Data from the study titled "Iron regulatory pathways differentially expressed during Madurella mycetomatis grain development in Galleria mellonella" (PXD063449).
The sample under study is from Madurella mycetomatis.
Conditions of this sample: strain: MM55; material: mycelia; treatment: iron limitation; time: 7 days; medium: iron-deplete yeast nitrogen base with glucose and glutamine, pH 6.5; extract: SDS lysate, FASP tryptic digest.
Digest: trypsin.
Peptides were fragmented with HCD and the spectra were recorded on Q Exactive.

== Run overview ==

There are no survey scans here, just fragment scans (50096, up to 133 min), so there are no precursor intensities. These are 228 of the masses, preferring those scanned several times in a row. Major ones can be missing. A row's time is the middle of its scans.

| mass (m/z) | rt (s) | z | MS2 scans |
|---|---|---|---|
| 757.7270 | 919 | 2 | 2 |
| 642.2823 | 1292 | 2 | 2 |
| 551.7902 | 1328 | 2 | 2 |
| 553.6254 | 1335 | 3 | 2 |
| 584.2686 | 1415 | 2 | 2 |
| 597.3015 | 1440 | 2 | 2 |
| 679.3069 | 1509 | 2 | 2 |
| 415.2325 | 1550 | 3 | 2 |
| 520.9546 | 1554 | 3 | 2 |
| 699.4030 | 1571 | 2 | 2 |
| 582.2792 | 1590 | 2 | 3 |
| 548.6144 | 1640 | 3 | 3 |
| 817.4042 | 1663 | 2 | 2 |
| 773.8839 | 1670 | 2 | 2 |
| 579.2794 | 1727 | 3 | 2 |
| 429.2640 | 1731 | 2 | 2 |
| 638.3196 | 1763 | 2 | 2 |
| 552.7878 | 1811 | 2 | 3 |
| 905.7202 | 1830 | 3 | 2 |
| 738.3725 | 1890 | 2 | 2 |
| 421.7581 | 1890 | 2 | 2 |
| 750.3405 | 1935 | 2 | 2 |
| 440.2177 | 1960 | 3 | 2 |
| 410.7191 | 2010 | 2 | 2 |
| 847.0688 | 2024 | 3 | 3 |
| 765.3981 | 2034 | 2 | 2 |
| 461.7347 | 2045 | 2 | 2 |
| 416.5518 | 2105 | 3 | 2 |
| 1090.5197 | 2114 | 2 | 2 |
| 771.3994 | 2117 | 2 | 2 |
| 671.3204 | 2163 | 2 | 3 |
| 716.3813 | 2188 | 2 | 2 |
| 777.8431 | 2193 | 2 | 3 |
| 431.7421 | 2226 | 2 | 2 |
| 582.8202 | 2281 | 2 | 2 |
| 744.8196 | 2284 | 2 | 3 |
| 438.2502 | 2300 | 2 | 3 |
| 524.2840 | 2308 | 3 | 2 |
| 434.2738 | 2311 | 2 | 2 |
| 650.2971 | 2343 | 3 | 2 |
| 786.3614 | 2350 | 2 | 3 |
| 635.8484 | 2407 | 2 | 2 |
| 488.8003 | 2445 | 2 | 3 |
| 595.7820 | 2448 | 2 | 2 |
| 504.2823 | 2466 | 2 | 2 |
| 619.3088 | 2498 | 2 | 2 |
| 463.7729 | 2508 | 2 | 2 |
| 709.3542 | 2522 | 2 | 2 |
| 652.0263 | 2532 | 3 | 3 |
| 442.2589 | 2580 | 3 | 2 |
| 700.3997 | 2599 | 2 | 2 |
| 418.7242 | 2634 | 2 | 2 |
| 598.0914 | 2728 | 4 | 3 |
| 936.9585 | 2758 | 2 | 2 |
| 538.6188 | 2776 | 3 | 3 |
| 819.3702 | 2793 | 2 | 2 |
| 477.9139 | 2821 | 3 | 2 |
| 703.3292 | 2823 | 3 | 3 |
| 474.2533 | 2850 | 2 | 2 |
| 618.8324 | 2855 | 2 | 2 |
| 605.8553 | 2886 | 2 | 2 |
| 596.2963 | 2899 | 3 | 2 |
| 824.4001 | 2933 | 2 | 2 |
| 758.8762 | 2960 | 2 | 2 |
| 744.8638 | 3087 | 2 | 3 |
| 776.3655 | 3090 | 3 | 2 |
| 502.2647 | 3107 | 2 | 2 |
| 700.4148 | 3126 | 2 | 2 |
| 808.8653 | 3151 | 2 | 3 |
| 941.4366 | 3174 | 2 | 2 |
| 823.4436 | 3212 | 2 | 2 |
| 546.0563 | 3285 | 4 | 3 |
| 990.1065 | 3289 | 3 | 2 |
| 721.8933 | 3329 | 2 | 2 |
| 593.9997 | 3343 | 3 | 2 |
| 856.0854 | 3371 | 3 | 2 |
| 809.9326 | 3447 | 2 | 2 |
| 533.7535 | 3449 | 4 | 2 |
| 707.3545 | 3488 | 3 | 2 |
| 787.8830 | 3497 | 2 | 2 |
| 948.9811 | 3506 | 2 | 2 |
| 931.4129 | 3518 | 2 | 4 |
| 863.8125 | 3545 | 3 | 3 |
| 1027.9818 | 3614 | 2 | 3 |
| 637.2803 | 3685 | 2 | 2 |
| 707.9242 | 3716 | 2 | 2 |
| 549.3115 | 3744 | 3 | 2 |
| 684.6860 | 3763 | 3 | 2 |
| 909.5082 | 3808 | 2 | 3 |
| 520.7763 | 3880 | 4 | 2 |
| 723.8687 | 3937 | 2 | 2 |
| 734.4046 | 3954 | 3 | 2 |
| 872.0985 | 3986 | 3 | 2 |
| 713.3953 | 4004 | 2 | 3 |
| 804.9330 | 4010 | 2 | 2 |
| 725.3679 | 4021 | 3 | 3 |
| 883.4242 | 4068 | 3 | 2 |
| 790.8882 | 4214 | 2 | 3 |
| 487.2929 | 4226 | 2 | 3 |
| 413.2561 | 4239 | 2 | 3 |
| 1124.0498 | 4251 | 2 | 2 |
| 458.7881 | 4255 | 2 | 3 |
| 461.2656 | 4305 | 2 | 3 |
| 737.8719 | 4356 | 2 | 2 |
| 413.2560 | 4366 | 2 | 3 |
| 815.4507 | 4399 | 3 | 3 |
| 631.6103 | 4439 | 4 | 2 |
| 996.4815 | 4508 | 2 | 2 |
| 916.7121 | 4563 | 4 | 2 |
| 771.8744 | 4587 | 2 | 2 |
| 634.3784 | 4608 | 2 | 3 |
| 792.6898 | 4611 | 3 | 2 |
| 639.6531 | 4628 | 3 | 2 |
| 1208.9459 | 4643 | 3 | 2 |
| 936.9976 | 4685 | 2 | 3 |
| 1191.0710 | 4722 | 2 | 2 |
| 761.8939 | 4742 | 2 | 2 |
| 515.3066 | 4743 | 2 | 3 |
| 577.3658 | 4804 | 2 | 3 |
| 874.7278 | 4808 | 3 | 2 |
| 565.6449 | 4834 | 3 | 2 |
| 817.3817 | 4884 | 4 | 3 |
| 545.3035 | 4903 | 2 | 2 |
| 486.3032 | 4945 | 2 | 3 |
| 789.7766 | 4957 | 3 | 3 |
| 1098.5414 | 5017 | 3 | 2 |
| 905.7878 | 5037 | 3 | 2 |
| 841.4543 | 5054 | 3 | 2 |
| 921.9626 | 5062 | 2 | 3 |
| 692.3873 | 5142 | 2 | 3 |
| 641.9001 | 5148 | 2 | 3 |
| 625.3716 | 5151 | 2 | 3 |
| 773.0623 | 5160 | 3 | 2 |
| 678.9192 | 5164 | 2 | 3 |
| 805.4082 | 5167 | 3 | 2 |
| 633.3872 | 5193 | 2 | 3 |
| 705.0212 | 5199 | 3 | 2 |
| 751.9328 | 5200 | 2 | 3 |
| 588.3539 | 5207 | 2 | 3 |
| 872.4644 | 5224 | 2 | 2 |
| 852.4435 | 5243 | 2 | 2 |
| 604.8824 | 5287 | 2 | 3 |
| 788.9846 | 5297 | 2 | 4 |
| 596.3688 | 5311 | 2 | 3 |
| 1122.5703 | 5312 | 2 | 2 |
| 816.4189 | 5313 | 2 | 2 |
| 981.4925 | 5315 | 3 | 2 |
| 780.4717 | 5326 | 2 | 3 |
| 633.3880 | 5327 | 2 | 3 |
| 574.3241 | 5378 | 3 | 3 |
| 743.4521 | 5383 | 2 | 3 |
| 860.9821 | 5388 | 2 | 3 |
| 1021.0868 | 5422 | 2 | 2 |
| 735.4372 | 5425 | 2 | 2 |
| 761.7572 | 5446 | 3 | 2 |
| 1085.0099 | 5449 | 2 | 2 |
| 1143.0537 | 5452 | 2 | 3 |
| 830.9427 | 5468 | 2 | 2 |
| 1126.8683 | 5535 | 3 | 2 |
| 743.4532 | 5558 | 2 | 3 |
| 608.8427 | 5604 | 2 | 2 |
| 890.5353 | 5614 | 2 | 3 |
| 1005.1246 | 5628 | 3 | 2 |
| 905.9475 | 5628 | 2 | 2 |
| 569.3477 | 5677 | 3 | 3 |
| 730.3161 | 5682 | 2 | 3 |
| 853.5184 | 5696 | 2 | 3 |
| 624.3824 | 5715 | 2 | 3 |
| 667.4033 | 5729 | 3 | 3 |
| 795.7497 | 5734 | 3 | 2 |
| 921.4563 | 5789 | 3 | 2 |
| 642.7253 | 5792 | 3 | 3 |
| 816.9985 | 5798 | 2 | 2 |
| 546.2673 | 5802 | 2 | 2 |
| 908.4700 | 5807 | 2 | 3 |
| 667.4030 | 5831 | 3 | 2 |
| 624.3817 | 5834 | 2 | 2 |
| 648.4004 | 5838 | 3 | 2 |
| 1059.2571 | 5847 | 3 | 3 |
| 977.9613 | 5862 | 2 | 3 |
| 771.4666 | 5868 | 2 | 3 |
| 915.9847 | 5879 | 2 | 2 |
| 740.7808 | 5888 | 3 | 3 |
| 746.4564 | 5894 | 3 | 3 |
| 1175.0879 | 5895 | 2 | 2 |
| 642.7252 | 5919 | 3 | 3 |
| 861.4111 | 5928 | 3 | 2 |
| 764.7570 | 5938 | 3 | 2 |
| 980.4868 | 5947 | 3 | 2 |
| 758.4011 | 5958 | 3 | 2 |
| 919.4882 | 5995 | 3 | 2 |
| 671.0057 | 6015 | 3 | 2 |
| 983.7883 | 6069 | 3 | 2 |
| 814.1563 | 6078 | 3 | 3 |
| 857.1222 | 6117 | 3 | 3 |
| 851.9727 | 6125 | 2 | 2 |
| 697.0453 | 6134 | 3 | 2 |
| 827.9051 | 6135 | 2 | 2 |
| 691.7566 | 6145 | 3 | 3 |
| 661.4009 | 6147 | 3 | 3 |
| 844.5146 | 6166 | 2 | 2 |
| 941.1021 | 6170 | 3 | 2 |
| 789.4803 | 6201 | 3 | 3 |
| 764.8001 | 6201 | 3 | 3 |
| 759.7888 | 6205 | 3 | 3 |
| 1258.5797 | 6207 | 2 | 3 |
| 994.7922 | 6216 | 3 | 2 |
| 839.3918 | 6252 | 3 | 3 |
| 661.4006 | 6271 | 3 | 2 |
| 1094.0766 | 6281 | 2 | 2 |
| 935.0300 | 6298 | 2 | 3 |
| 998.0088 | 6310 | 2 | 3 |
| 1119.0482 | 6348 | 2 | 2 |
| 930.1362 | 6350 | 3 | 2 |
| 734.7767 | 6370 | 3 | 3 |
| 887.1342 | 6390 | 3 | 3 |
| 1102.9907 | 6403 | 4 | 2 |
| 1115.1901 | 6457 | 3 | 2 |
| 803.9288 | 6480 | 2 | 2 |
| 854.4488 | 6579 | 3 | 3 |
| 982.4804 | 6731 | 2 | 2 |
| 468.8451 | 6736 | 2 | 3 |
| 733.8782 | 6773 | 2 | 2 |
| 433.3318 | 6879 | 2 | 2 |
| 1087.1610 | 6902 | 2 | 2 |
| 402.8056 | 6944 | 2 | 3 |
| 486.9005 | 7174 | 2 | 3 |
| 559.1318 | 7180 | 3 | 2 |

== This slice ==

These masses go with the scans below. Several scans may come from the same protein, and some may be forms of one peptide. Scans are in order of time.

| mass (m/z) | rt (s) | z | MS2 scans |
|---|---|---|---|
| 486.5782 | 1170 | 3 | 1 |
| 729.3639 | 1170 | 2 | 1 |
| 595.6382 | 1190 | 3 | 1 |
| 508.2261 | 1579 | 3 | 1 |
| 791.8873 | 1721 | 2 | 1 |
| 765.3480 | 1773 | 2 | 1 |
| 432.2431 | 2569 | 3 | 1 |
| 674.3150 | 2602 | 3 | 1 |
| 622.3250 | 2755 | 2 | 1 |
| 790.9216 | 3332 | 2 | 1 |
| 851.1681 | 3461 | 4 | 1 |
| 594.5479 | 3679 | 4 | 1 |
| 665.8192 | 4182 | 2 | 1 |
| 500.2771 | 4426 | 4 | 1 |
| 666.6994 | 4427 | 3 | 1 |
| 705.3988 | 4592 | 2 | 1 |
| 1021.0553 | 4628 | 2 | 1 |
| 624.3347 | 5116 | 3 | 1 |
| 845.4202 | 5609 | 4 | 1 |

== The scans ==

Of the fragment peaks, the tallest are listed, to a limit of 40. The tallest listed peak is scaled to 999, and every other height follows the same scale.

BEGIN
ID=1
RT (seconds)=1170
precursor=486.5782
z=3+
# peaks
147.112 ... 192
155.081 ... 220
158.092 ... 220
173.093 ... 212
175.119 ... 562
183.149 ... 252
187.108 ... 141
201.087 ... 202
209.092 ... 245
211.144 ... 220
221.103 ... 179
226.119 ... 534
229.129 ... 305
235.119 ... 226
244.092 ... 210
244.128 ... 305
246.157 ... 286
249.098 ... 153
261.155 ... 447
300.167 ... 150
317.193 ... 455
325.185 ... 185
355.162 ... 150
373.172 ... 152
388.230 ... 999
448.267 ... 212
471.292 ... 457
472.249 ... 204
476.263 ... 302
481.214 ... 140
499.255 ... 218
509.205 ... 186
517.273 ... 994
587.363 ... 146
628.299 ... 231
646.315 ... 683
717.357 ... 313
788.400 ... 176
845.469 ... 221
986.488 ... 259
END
Explained peaks: {"175.119": "y(1) +R", "246.157": "y(2) +A", "317.193": "y(3) +A", "388.230": "y(4) +A", "517.273": "y(5) +E", "646.315": "y(6) +E", "717.357": "y(7) +A", "986.488": "y(10) +PTA", "158.092": "y(1)-17", "229.129": "y(2)-17", "300.167": "y(3)-17", "628.299": "y(6)-18", "325.185": "b(3)-18", "187.108": "a(2)", "155.081": "internal TA-18", "173.093": "internal TA", "201.087": "internal AE", "244.128": "internal DK", "355.162": "internal DKE-18", "373.172": "internal DKE"}
Hits:
1. VDKEPTAAEEAAAR	near certain, 99%
Protein: Nuclear movement protein nudC (MMYC01_204263, A0A175W5B2)

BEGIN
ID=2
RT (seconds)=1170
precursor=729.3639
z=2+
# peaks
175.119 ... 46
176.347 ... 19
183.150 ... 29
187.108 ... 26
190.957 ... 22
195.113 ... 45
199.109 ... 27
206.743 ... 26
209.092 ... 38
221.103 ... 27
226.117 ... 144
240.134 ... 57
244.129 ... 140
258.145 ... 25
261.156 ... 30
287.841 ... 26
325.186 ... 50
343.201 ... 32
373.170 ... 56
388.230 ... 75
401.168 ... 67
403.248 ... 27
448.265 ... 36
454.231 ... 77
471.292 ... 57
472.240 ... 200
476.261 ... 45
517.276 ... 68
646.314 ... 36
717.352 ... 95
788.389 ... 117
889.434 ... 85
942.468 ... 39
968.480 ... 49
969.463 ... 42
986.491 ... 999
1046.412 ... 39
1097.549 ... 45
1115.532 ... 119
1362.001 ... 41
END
Same neutral mass as scan 1, at another charge and at about the same time. Recurring here: that scan's y(1), y(4), y(5), y(6), y(7) and y(10).
Explained peaks: {"175.119": "y(1) +R", "388.230": "y(4) +AAA", "517.276": "y(5) +E", "646.314": "y(6) +E", "717.352": "y(7) +A", "788.389": "y(8) +A", "889.434": "y(9) +T", "986.491": "y(10) +P", "1115.532": "y(11) +E", "343.201": "b(3) +VDK", "472.240": "b(4) +E", "968.480": "y(10)-18", "969.463": "y(10)-17", "325.186": "b(3)-18", "454.231": "b(4)-18", "187.108": "a(2)", "199.109": "internal PT", "240.134": "internal KE-18", "244.129": "internal DK", "258.145": "internal KE", "373.170": "internal DKE", "401.168": "internal AAEE"}
Hits:
1. VDKEPTAAEEAAAR	near certain, 99%
Protein: Nuclear movement protein nudC (MMYC01_204263, A0A175W5B2)

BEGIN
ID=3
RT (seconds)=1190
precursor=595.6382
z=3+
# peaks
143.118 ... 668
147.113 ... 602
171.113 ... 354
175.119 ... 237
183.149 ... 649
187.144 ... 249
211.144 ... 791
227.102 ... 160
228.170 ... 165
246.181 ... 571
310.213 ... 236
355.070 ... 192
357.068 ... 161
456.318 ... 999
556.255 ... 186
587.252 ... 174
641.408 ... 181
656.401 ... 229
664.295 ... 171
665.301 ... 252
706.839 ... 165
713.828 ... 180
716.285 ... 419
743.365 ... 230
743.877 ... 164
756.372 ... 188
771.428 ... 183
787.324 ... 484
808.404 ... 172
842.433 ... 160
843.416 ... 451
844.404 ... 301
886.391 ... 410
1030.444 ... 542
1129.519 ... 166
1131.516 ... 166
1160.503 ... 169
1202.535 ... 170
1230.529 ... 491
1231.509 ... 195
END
Explained peaks: {"147.113": "y(1) +K", "246.181": "y(2) +V", "456.318": "y(4) +PL", "656.401": "y(6) +AE", "771.428": "y(7) +D", "843.416": "y(15)^2", "171.113": "b(2) +VA", "886.391": "b(8)", "1129.519": "b(10) +KD", "665.301": "b(12)^2 +AE", "713.828": "b(13)^2 +P", "228.170": "y(2)-18", "556.255": "b(10)-18^2", "143.118": "a(2)", "183.149": "internal PL-28", "211.144": "internal PL", "227.102": "internal EP", "310.213": "internal PLV"}
Hits:
1. VAEGREEDKDAEPLVK	near certain, 99%
Protein: Calpain-B (MMYC01_203243, A0A175W759)

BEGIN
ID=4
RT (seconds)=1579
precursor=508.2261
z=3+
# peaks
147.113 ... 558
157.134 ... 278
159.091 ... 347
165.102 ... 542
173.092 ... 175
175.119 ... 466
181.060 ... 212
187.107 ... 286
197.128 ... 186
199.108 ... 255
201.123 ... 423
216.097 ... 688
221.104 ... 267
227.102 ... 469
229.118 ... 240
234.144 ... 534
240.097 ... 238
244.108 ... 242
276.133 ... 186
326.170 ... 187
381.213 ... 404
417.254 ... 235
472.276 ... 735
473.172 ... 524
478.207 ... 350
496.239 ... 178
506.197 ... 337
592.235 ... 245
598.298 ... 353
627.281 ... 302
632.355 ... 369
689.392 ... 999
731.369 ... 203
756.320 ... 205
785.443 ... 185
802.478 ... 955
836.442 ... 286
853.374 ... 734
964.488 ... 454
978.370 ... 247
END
Explained peaks: {"147.113": "y(1) +K", "234.144": "y(2) +S", "381.213": "y(3) +F", "496.239": "y(4) +D", "627.281": "y(5) +M", "756.320": "y(6) +E", "853.374": "y(7) +P", "276.133": "b(2) +FQ", "473.172": "internal PEMD"}
Hits:
1. FQEQHPEMDFSK	near certain, 99%
Protein: Nuclear movement protein nudC (MMYC01_204263, A0A175W5B2)

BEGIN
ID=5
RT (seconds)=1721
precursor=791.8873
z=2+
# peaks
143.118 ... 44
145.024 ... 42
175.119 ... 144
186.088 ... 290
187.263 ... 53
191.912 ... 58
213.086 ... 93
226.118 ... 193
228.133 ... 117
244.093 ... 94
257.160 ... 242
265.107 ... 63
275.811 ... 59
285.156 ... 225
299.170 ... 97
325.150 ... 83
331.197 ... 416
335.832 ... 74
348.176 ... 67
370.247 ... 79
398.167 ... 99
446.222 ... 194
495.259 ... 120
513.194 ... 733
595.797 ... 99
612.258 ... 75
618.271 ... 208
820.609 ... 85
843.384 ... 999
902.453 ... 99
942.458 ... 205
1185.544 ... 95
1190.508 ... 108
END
Explained peaks: {"331.197": "y(3) +PSK", "446.222": "y(4) +D", "618.271": "y(6) +GD", "843.384": "y(8) +PQ", "942.458": "y(9) +V", "1185.544": "y(11) +NE", "186.088": "b(3) +GGA", "285.156": "b(4) +V", "495.259": "b(6)-17", "257.160": "a(4)", "213.086": "internal DP", "226.118": "internal PQ", "228.133": "internal LN", "244.093": "internal NE", "398.167": "internal PQGD", "513.194": "internal PQGDD"}
Hits:
1. GGAVLNEVPQGDDPSK	near certain, 99%
Protein: Protein YciI (MMYC01_201113, A0A175WGC9)

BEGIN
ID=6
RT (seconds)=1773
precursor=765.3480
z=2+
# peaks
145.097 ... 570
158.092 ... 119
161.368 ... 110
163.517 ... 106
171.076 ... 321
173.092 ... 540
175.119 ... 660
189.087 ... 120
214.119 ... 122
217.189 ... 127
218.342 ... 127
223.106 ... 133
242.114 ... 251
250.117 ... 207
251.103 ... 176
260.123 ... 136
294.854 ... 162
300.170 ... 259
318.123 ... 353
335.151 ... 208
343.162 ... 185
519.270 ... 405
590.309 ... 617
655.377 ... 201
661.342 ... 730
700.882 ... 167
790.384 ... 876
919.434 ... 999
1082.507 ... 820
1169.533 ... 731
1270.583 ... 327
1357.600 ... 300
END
Explained peaks: {"175.119": "y(1) +R", "335.151": "y(2) +C[Carbamidomethyl]", "519.270": "y(4) +AL", "590.309": "y(5) +A", "661.342": "y(6) +A", "790.384": "y(7) +E", "919.434": "y(8) +E", "1082.507": "y(9) +Y", "1169.533": "y(10) +S", "1270.583": "y(11) +T", "1357.600": "y(12) +S", "173.092": "b(2) +TA", "260.123": "b(3) +S", "158.092": "y(1)-17", "318.123": "y(2)-17", "242.114": "b(3)-18", "343.162": "b(4)-18", "145.097": "a(2)", "171.076": "internal ST-18", "189.087": "internal ST", "214.119": "internal AAA", "223.106": "internal SY-28", "251.103": "internal SY"}
Hits:
1. TASTSYEEAAALC[Carbamidomethyl]R	near certain, 99%
Protein: Calpain-B (MMYC01_203243, A0A175W759)

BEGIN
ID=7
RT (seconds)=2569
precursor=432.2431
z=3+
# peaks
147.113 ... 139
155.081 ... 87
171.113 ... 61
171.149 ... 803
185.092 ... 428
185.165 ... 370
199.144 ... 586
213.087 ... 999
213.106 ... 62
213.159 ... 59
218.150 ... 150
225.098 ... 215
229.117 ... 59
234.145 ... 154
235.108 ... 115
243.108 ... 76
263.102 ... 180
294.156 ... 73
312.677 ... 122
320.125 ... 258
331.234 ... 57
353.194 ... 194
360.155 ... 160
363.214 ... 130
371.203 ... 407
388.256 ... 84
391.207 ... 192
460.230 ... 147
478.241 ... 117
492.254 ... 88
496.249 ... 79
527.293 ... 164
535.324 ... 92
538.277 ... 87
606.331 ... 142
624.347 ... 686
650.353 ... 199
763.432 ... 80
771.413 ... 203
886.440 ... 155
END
Explained peaks: {"147.113": "y(1) +K", "234.145": "y(2) +S", "371.203": "y(3) +H", "527.293": "y(5) +GV", "624.347": "y(6) +P", "312.677": "y(6)^2", "771.413": "y(7) +F", "886.440": "y(8) +D", "492.254": "y(9)^2 +P", "199.144": "b(2) +VV", "353.194": "y(3)-18", "606.331": "y(6)-18", "171.149": "a(2)", "155.081": "internal PG", "185.092": "internal PD-28", "185.165": "internal VI-28", "213.087": "internal PD", "213.159": "internal VI", "225.098": "internal HS", "235.108": "internal DF-28", "263.102": "internal DF", "294.156": "internal GVH", "360.155": "internal PDF", "391.207": "internal PGVH", "478.241": "internal PGVHS"}
Hits:
1. VVIPDFPGVHSK	near certain, 99%
Protein: Protein YciI (MMYC01_201113, A0A175WGC9)

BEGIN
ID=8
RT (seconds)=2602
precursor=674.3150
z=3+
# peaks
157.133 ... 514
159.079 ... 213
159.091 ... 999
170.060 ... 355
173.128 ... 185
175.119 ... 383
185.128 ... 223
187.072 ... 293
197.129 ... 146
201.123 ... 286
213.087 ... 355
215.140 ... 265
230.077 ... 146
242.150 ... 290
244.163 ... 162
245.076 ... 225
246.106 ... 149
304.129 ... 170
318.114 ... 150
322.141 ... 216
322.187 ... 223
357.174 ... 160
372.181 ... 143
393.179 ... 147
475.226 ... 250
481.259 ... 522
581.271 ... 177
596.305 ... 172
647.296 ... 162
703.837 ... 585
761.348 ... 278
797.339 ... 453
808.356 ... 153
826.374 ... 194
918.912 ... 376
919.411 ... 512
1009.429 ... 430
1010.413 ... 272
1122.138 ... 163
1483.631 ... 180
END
Explained peaks: {"175.119": "y(1) +R", "581.271": "y(4) +ENY", "797.339": "y(6) +SE", "1009.429": "y(8) +PD", "647.296": "y(10)^2 +QR", "703.837": "y(11)^2 +I", "761.348": "y(12)^2 +D", "918.912": "y(14)^2 +WE", "185.128": "b(2) +AL", "157.133": "a(2)", "213.087": "internal PD", "242.150": "internal IQ", "245.076": "internal ED", "357.174": "internal DIQ", "159.091": "imm. W", "919.411": "y(14)^2 iso1"}
Hits:
1. ALWEDIQRPDSEENYR	near certain, 99%
Protein: Calpain-B (MMYC01_203243, A0A175W759)

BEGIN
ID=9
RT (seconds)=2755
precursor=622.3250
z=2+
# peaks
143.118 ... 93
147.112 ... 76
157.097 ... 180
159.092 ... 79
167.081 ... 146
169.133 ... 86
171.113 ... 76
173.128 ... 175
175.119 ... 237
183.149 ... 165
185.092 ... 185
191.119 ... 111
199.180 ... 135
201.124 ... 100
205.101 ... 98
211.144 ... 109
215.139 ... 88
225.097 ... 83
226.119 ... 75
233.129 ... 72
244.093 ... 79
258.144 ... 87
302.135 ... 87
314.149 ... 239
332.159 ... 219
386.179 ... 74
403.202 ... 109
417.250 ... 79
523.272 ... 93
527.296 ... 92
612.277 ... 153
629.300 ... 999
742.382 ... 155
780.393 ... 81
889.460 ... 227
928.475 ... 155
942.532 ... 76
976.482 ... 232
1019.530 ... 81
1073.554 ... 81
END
Explained peaks: {"175.119": "y(1) +R", "403.202": "y(3) +NN", "629.300": "y(5) +PE", "742.382": "y(6) +I", "889.460": "y(7) +F", "976.482": "y(8) +S", "1073.554": "y(9) +P", "171.113": "b(2) +GI", "386.179": "y(3)-17", "612.277": "y(5)-17", "143.118": "a(2)", "157.097": "internal PS-28", "167.081": "internal PS-18", "183.149": "internal IP-28", "185.092": "internal PS", "211.144": "internal IP", "244.093": "internal EN", "314.149": "internal PSF-18", "332.159": "internal PSF"}
Hits:
1. GIPSFIPENNR	near certain, 99%
Protein: Radical S-adenosyl methionine domain-containing protein 2 (MMYC01_205871, A0A175W4A8)

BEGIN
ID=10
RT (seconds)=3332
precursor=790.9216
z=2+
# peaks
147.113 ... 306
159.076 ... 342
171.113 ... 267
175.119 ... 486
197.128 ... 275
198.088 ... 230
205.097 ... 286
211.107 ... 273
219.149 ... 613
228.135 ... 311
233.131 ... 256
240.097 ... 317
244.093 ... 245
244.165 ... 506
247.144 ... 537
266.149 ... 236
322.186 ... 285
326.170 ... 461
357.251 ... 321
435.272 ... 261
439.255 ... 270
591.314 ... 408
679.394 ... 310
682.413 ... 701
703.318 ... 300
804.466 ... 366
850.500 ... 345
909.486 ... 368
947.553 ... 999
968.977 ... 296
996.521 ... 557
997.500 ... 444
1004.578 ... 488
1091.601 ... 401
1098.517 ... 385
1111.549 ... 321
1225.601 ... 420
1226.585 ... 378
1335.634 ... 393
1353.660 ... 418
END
Explained peaks: nothing assigned
Hits: unassigned

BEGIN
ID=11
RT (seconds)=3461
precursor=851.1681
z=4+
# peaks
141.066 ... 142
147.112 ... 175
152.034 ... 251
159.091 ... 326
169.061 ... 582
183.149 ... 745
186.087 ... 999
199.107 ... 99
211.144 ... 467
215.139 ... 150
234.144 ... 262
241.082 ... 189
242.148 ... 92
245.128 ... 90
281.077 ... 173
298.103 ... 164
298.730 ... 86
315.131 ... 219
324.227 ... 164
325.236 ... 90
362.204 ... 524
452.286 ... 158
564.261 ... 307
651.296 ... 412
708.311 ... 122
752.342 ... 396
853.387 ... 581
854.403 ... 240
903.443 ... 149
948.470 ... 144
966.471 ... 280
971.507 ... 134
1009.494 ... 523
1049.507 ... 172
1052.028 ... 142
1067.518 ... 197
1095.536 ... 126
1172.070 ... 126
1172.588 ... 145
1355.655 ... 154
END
Explained peaks: {"147.112": "y(1) +K", "234.144": "y(2) +S", "362.204": "y(4) +GA", "564.261": "y(6) +SD", "651.296": "y(7) +S", "752.342": "y(8) +T", "853.387": "y(9) +T", "966.471": "y(10) +L", "1067.518": "y(11) +T", "1172.070": "y(22)^2", "186.087": "b(2) +GQ", "315.131": "b(3) +E", "948.470": "y(10)-18", "1049.507": "y(11)-18", "169.061": "b(2)-17", "298.103": "b(3)-17", "183.149": "internal PI-28", "211.144": "internal PI", "215.139": "internal TL", "242.148": "internal LQ", "245.128": "internal FP", "324.227": "internal PIL", "452.286": "internal PILQ", "159.091": "imm. W"}
Hits:
1. GQEPILQGSFPHAIRPDDSTWTLTTSSDGASK selected as M+2	very likely, 90%
Protein: Nuclear movement protein nudC (MMYC01_204263, A0A175W5B2)

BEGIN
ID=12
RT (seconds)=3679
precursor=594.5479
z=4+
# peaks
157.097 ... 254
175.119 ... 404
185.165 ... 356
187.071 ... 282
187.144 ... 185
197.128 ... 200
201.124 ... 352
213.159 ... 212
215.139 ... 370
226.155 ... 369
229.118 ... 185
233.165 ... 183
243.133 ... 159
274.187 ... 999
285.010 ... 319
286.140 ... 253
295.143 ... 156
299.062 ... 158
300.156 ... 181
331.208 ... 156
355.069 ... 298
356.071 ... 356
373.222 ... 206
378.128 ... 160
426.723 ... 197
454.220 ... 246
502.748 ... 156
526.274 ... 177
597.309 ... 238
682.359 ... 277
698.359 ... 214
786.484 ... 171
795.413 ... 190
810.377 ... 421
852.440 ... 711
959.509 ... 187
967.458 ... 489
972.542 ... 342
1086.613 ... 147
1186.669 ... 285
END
Explained peaks: {"175.119": "y(1) +R", "274.187": "y(2) +V", "526.274": "y(4) +HD", "597.309": "y(5) +A", "698.359": "y(6) +T", "795.413": "y(7) +P", "852.440": "y(8) +G", "426.723": "y(8)^2", "967.458": "y(9) +D", "157.097": "b(2) +VG", "286.140": "b(3) +E", "300.156": "internal GEI", "373.222": "internal PKF", "378.128": "internal FDD"}
Hits:
1. VGEIFDDPKFFIDGPTAHDVR	near certain, 99%
Protein: Calpain-B (MMYC01_203243, A0A175W759)

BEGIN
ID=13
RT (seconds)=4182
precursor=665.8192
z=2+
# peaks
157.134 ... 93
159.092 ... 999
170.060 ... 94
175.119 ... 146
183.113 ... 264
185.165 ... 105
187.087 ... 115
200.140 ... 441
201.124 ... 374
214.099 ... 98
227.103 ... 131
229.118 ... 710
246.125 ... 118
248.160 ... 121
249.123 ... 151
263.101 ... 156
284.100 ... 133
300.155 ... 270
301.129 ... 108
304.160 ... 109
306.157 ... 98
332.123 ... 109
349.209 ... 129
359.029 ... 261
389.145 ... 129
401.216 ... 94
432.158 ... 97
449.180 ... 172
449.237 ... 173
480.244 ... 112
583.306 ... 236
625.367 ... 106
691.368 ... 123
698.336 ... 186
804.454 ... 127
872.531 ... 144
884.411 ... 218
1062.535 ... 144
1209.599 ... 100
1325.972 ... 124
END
Explained peaks: {"248.160": "y(2) +TK", "349.209": "y(3) +T", "583.306": "y(5) +SF", "698.336": "y(6) +D", "884.411": "y(7) +W", "229.118": "b(2) +ID", "300.155": "b(3) +A", "201.124": "a(2)", "249.123": "internal FT", "389.145": "internal WDS", "449.180": "internal FWD", "159.092": "imm. W"}
Hits:
1. IDAFWDSFTTK	near certain, 99%
Protein: Calpain-B (MMYC01_203243, A0A175W759)

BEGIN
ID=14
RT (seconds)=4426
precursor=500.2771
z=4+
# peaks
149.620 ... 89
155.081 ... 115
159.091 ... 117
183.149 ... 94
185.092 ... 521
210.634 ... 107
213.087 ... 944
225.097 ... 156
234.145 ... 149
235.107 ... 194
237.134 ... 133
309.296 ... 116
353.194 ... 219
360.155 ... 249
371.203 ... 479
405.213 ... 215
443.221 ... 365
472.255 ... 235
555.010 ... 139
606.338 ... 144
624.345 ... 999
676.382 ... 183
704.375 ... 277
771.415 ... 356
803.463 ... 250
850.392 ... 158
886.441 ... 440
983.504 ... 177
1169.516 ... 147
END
Relative to scan 7, this peptide measures about 703.37 Da heavier. Recurring here: scan 7's y(2), y(3), y(6), y(7) and y(8).
Explained peaks: {"234.145": "y(2) +SK", "371.203": "y(3) +H", "624.345": "y(6) +PGV", "771.415": "y(7) +F", "886.441": "y(8) +D", "405.213": "b(3) +KFE", "704.375": "b(5) +WL", "353.194": "y(3)-18", "606.338": "y(6)-18", "676.382": "a(5)", "155.081": "internal PG", "185.092": "internal PD-28", "213.087": "internal PD", "225.097": "internal HS", "237.134": "internal VH", "360.155": "internal PDF", "159.091": "imm. W"}
Hits:
1. KFEWLVVIPDFPGVHSK	near certain, 99%
Protein: Protein YciI (MMYC01_201113, A0A175WGC9)

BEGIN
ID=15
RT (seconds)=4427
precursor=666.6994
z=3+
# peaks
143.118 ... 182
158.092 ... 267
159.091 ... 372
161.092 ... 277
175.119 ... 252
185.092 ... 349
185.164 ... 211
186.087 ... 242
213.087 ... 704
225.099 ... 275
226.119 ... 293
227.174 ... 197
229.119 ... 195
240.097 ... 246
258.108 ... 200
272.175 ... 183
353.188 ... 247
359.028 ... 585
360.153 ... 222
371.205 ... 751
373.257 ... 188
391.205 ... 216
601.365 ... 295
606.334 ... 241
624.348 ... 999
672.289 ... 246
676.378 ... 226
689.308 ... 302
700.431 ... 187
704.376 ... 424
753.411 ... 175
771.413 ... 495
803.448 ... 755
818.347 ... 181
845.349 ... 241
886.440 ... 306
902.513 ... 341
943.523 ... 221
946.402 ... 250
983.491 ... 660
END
Same neutral mass as scan 14, at another charge and at about the same time. The peaks in common include scan 14's b(5), y(3), y(6), y(7) and y(8).
Explained peaks: {"371.205": "y(3) +HSK", "624.348": "y(6) +PGV", "771.413": "y(7) +F", "886.440": "y(8) +D", "983.491": "y(9) +P", "704.376": "b(5)", "803.448": "b(6) +V", "902.513": "b(7) +V", "353.188": "y(3)-18", "606.334": "y(6)-18", "753.411": "y(7)-18", "676.378": "a(5)", "185.092": "internal PD-28", "213.087": "internal PD", "225.099": "internal HS", "360.153": "internal PDF", "159.091": "imm. W"}
Hits:
1. KFEWLVVIPDFPGVHSK	near certain, 99%
Protein: Protein YciI (MMYC01_201113, A0A175WGC9)

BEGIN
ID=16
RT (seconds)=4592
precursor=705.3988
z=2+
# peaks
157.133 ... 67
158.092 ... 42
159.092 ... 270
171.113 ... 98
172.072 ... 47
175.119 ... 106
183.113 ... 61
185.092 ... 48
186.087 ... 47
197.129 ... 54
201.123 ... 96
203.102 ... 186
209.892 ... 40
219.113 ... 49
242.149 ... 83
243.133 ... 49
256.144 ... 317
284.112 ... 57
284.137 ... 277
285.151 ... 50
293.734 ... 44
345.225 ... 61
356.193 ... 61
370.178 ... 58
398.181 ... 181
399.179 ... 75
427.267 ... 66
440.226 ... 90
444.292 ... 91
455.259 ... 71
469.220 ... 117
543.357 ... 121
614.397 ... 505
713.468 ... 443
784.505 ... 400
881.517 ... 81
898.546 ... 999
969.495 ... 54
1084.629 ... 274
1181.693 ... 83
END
Explained peaks: {"175.119": "y(1) +R", "345.225": "y(3) +GL", "444.292": "y(4) +V", "543.357": "y(5) +V", "614.397": "y(6) +A", "713.468": "y(7) +V", "784.505": "y(8) +A", "898.546": "y(9) +N", "1084.629": "y(10) +W", "1181.693": "y(11) +P", "158.092": "y(1)-17", "427.267": "y(4)-17", "881.517": "y(9)-17", "201.123": "a(2)", "171.113": "internal AV", "186.087": "internal NA", "242.149": "internal AVA", "256.144": "internal PW-28", "284.137": "internal PW", "356.193": "internal NAVA", "398.181": "internal PWN", "469.220": "internal PWNA", "159.092": "imm. W"}
Hits:
1. IDPWNAVAVVGLR	near certain, 99%
Protein: Calpain-B (MMYC01_203243, A0A175W759)

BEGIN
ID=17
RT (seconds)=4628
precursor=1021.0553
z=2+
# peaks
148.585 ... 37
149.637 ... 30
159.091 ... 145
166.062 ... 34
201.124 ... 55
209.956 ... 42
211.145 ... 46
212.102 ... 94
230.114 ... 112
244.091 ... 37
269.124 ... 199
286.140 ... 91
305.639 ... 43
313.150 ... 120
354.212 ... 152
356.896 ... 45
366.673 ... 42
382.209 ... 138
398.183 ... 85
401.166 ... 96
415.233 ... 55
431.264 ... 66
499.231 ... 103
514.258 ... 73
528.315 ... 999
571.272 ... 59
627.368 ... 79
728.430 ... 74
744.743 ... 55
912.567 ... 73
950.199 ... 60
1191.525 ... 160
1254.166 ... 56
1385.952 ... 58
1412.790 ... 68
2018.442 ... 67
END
Explained peaks: {"431.264": "y(4)", "528.315": "y(5) +P", "728.430": "y(7) +TV", "912.567": "y(9) +AI", "398.183": "b(3)-18", "499.231": "b(4)-18", "201.124": "internal TV", "212.102": "internal TQ-18", "230.114": "internal TQ", "269.124": "internal PGN", "286.140": "internal IGD", "382.209": "internal PGNL", "401.166": "internal GDLD", "159.091": "imm. W"}
Hits:
1. WTQTIGDLDVAITVPGNLK	toss-up, 60%
Protein: Nuclear movement protein nudC (MMYC01_204263, A0A175W5B2), if the peptide is right

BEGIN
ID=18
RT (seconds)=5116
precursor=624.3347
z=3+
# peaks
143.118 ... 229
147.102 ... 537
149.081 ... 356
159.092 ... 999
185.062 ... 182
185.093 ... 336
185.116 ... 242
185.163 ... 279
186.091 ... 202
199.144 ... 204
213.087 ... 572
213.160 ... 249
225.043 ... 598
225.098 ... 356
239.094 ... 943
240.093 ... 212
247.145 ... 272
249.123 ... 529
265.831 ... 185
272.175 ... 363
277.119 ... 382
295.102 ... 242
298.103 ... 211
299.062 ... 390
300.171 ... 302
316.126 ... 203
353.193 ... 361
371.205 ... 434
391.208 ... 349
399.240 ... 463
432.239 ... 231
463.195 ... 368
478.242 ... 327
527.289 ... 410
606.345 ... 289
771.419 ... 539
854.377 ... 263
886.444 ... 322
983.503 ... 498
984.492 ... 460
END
Explained peaks: {"371.205": "y(3) +HSK", "527.289": "y(5) +GV", "771.419": "y(7) +FP", "886.444": "y(8) +D", "983.503": "y(9) +P", "277.119": "b(2) +FE", "463.195": "b(3) +W", "353.193": "y(3)-18", "606.345": "y(6)-18", "249.123": "a(2)", "391.208": "internal PGVH", "399.240": "internal WLV", "478.242": "internal PGVHS", "159.092": "imm. W"}
Hits:
1. FEWLVVIPDFPGVHSK selected as M+1	very likely, 90%
Protein: Protein YciI (MMYC01_201113, A0A175WGC9)

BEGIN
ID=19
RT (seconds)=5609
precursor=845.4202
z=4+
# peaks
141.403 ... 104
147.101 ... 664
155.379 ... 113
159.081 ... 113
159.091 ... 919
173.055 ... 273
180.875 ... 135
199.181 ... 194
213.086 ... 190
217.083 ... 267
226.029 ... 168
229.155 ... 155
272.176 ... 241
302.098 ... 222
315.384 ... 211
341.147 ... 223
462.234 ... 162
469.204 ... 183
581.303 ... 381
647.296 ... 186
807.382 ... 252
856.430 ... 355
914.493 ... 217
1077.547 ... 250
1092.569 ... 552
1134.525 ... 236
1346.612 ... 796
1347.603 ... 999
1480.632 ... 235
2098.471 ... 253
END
Explained peaks: {"581.303": "y(5)", "856.430": "y(7) +QF", "1134.525": "y(9) +YD", "173.055": "b(2) +DG", "302.098": "b(3) +E", "159.091": "imm. W"}
Hits:
1. DGEWISEIIDDKLYLIKPDYDQFYVGSR selected as M+1	toss-up, 60%
Protein: Calpain-B (MMYC01_203243, A0A175W759), if the peptide is right

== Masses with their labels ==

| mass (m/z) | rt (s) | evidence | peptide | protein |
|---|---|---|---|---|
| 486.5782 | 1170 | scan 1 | VDKEPTAAEEAAAR | Nuclear movement protein nudC (A0A175W5B2) |
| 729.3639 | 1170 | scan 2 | VDKEPTAAEEAAAR | Nuclear movement protein nudC (A0A175W5B2) |
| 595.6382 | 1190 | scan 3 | VAEGREEDKDAEPLVK | Calpain-B (A0A175W759) |
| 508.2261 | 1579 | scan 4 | FQEQHPEMDFSK | Nuclear movement protein nudC (A0A175W5B2) |
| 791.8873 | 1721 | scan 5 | GGAVLNEVPQGDDPSK | Protein YciI (A0A175WGC9) |
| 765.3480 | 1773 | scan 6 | TASTSYEEAAALC[Carbamidomethyl]R | Calpain-B (A0A175W759) |
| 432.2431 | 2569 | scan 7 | VVIPDFPGVHSK | Protein YciI (A0A175WGC9) |
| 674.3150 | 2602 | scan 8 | ALWEDIQRPDSEENYR | Calpain-B (A0A175W759) |
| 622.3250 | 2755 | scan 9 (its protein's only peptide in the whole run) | GIPSFIPENNR | Radical S-adenosyl methionine domain-containing protein 2 (A0A175W4A8) (rests on one peptide) |
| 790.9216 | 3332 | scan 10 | not assigned | - |
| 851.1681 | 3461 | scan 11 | GQEPILQGSFPHAIRPDDSTWTLTTSSDGASK selected as M+2 | Nuclear movement protein nudC (A0A175W5B2) |
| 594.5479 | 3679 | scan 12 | VGEIFDDPKFFIDGPTAHDVR | Calpain-B (A0A175W759) |
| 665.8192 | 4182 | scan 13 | IDAFWDSFTTK | Calpain-B (A0A175W759) |
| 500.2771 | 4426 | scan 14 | KFEWLVVIPDFPGVHSK | Protein YciI (A0A175WGC9) |
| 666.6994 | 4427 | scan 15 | KFEWLVVIPDFPGVHSK | Protein YciI (A0A175WGC9) |
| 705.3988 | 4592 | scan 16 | IDPWNAVAVVGLR | Calpain-B (A0A175W759) |
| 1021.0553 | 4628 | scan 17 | WTQTIGDLDVAITVPGNLK (uncertain) | Nuclear movement protein nudC (A0A175W5B2), if the peptide is right |
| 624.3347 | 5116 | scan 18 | FEWLVVIPDFPGVHSK selected as M+1 | Protein YciI (A0A175WGC9) |
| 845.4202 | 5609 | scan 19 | DGEWISEIIDDKLYLIKPDYDQFYVGSR selected as M+1 (uncertain) | Calpain-B (A0A175W759), if the peptide is right |

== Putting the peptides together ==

- Scans 1, 2, 4 and 11: 3 peptides of Nuclear movement protein nudC (MMYC01_204263, A0A175W5B2). These scans cover residues 2-15, 66-97 and 174-185 of its 189 residues. Scan 17 may belong here too.
- Scans 3, 6, 8, 12, 13 and 16: 6 peptides of Calpain-B (MMYC01_203243, A0A175W759). These scans cover residues 17-27, 61-74, 168-188, 265-280, 864-876 and 881-896 of its 964 residues. Scan 19 may belong here too.
- Scans 5, 7, 14, 15 and 18: 4 peptides of Protein YciI (MMYC01_201113, A0A175WGC9). These scans cover residues 60-76 and 100-115 of its 193 residues.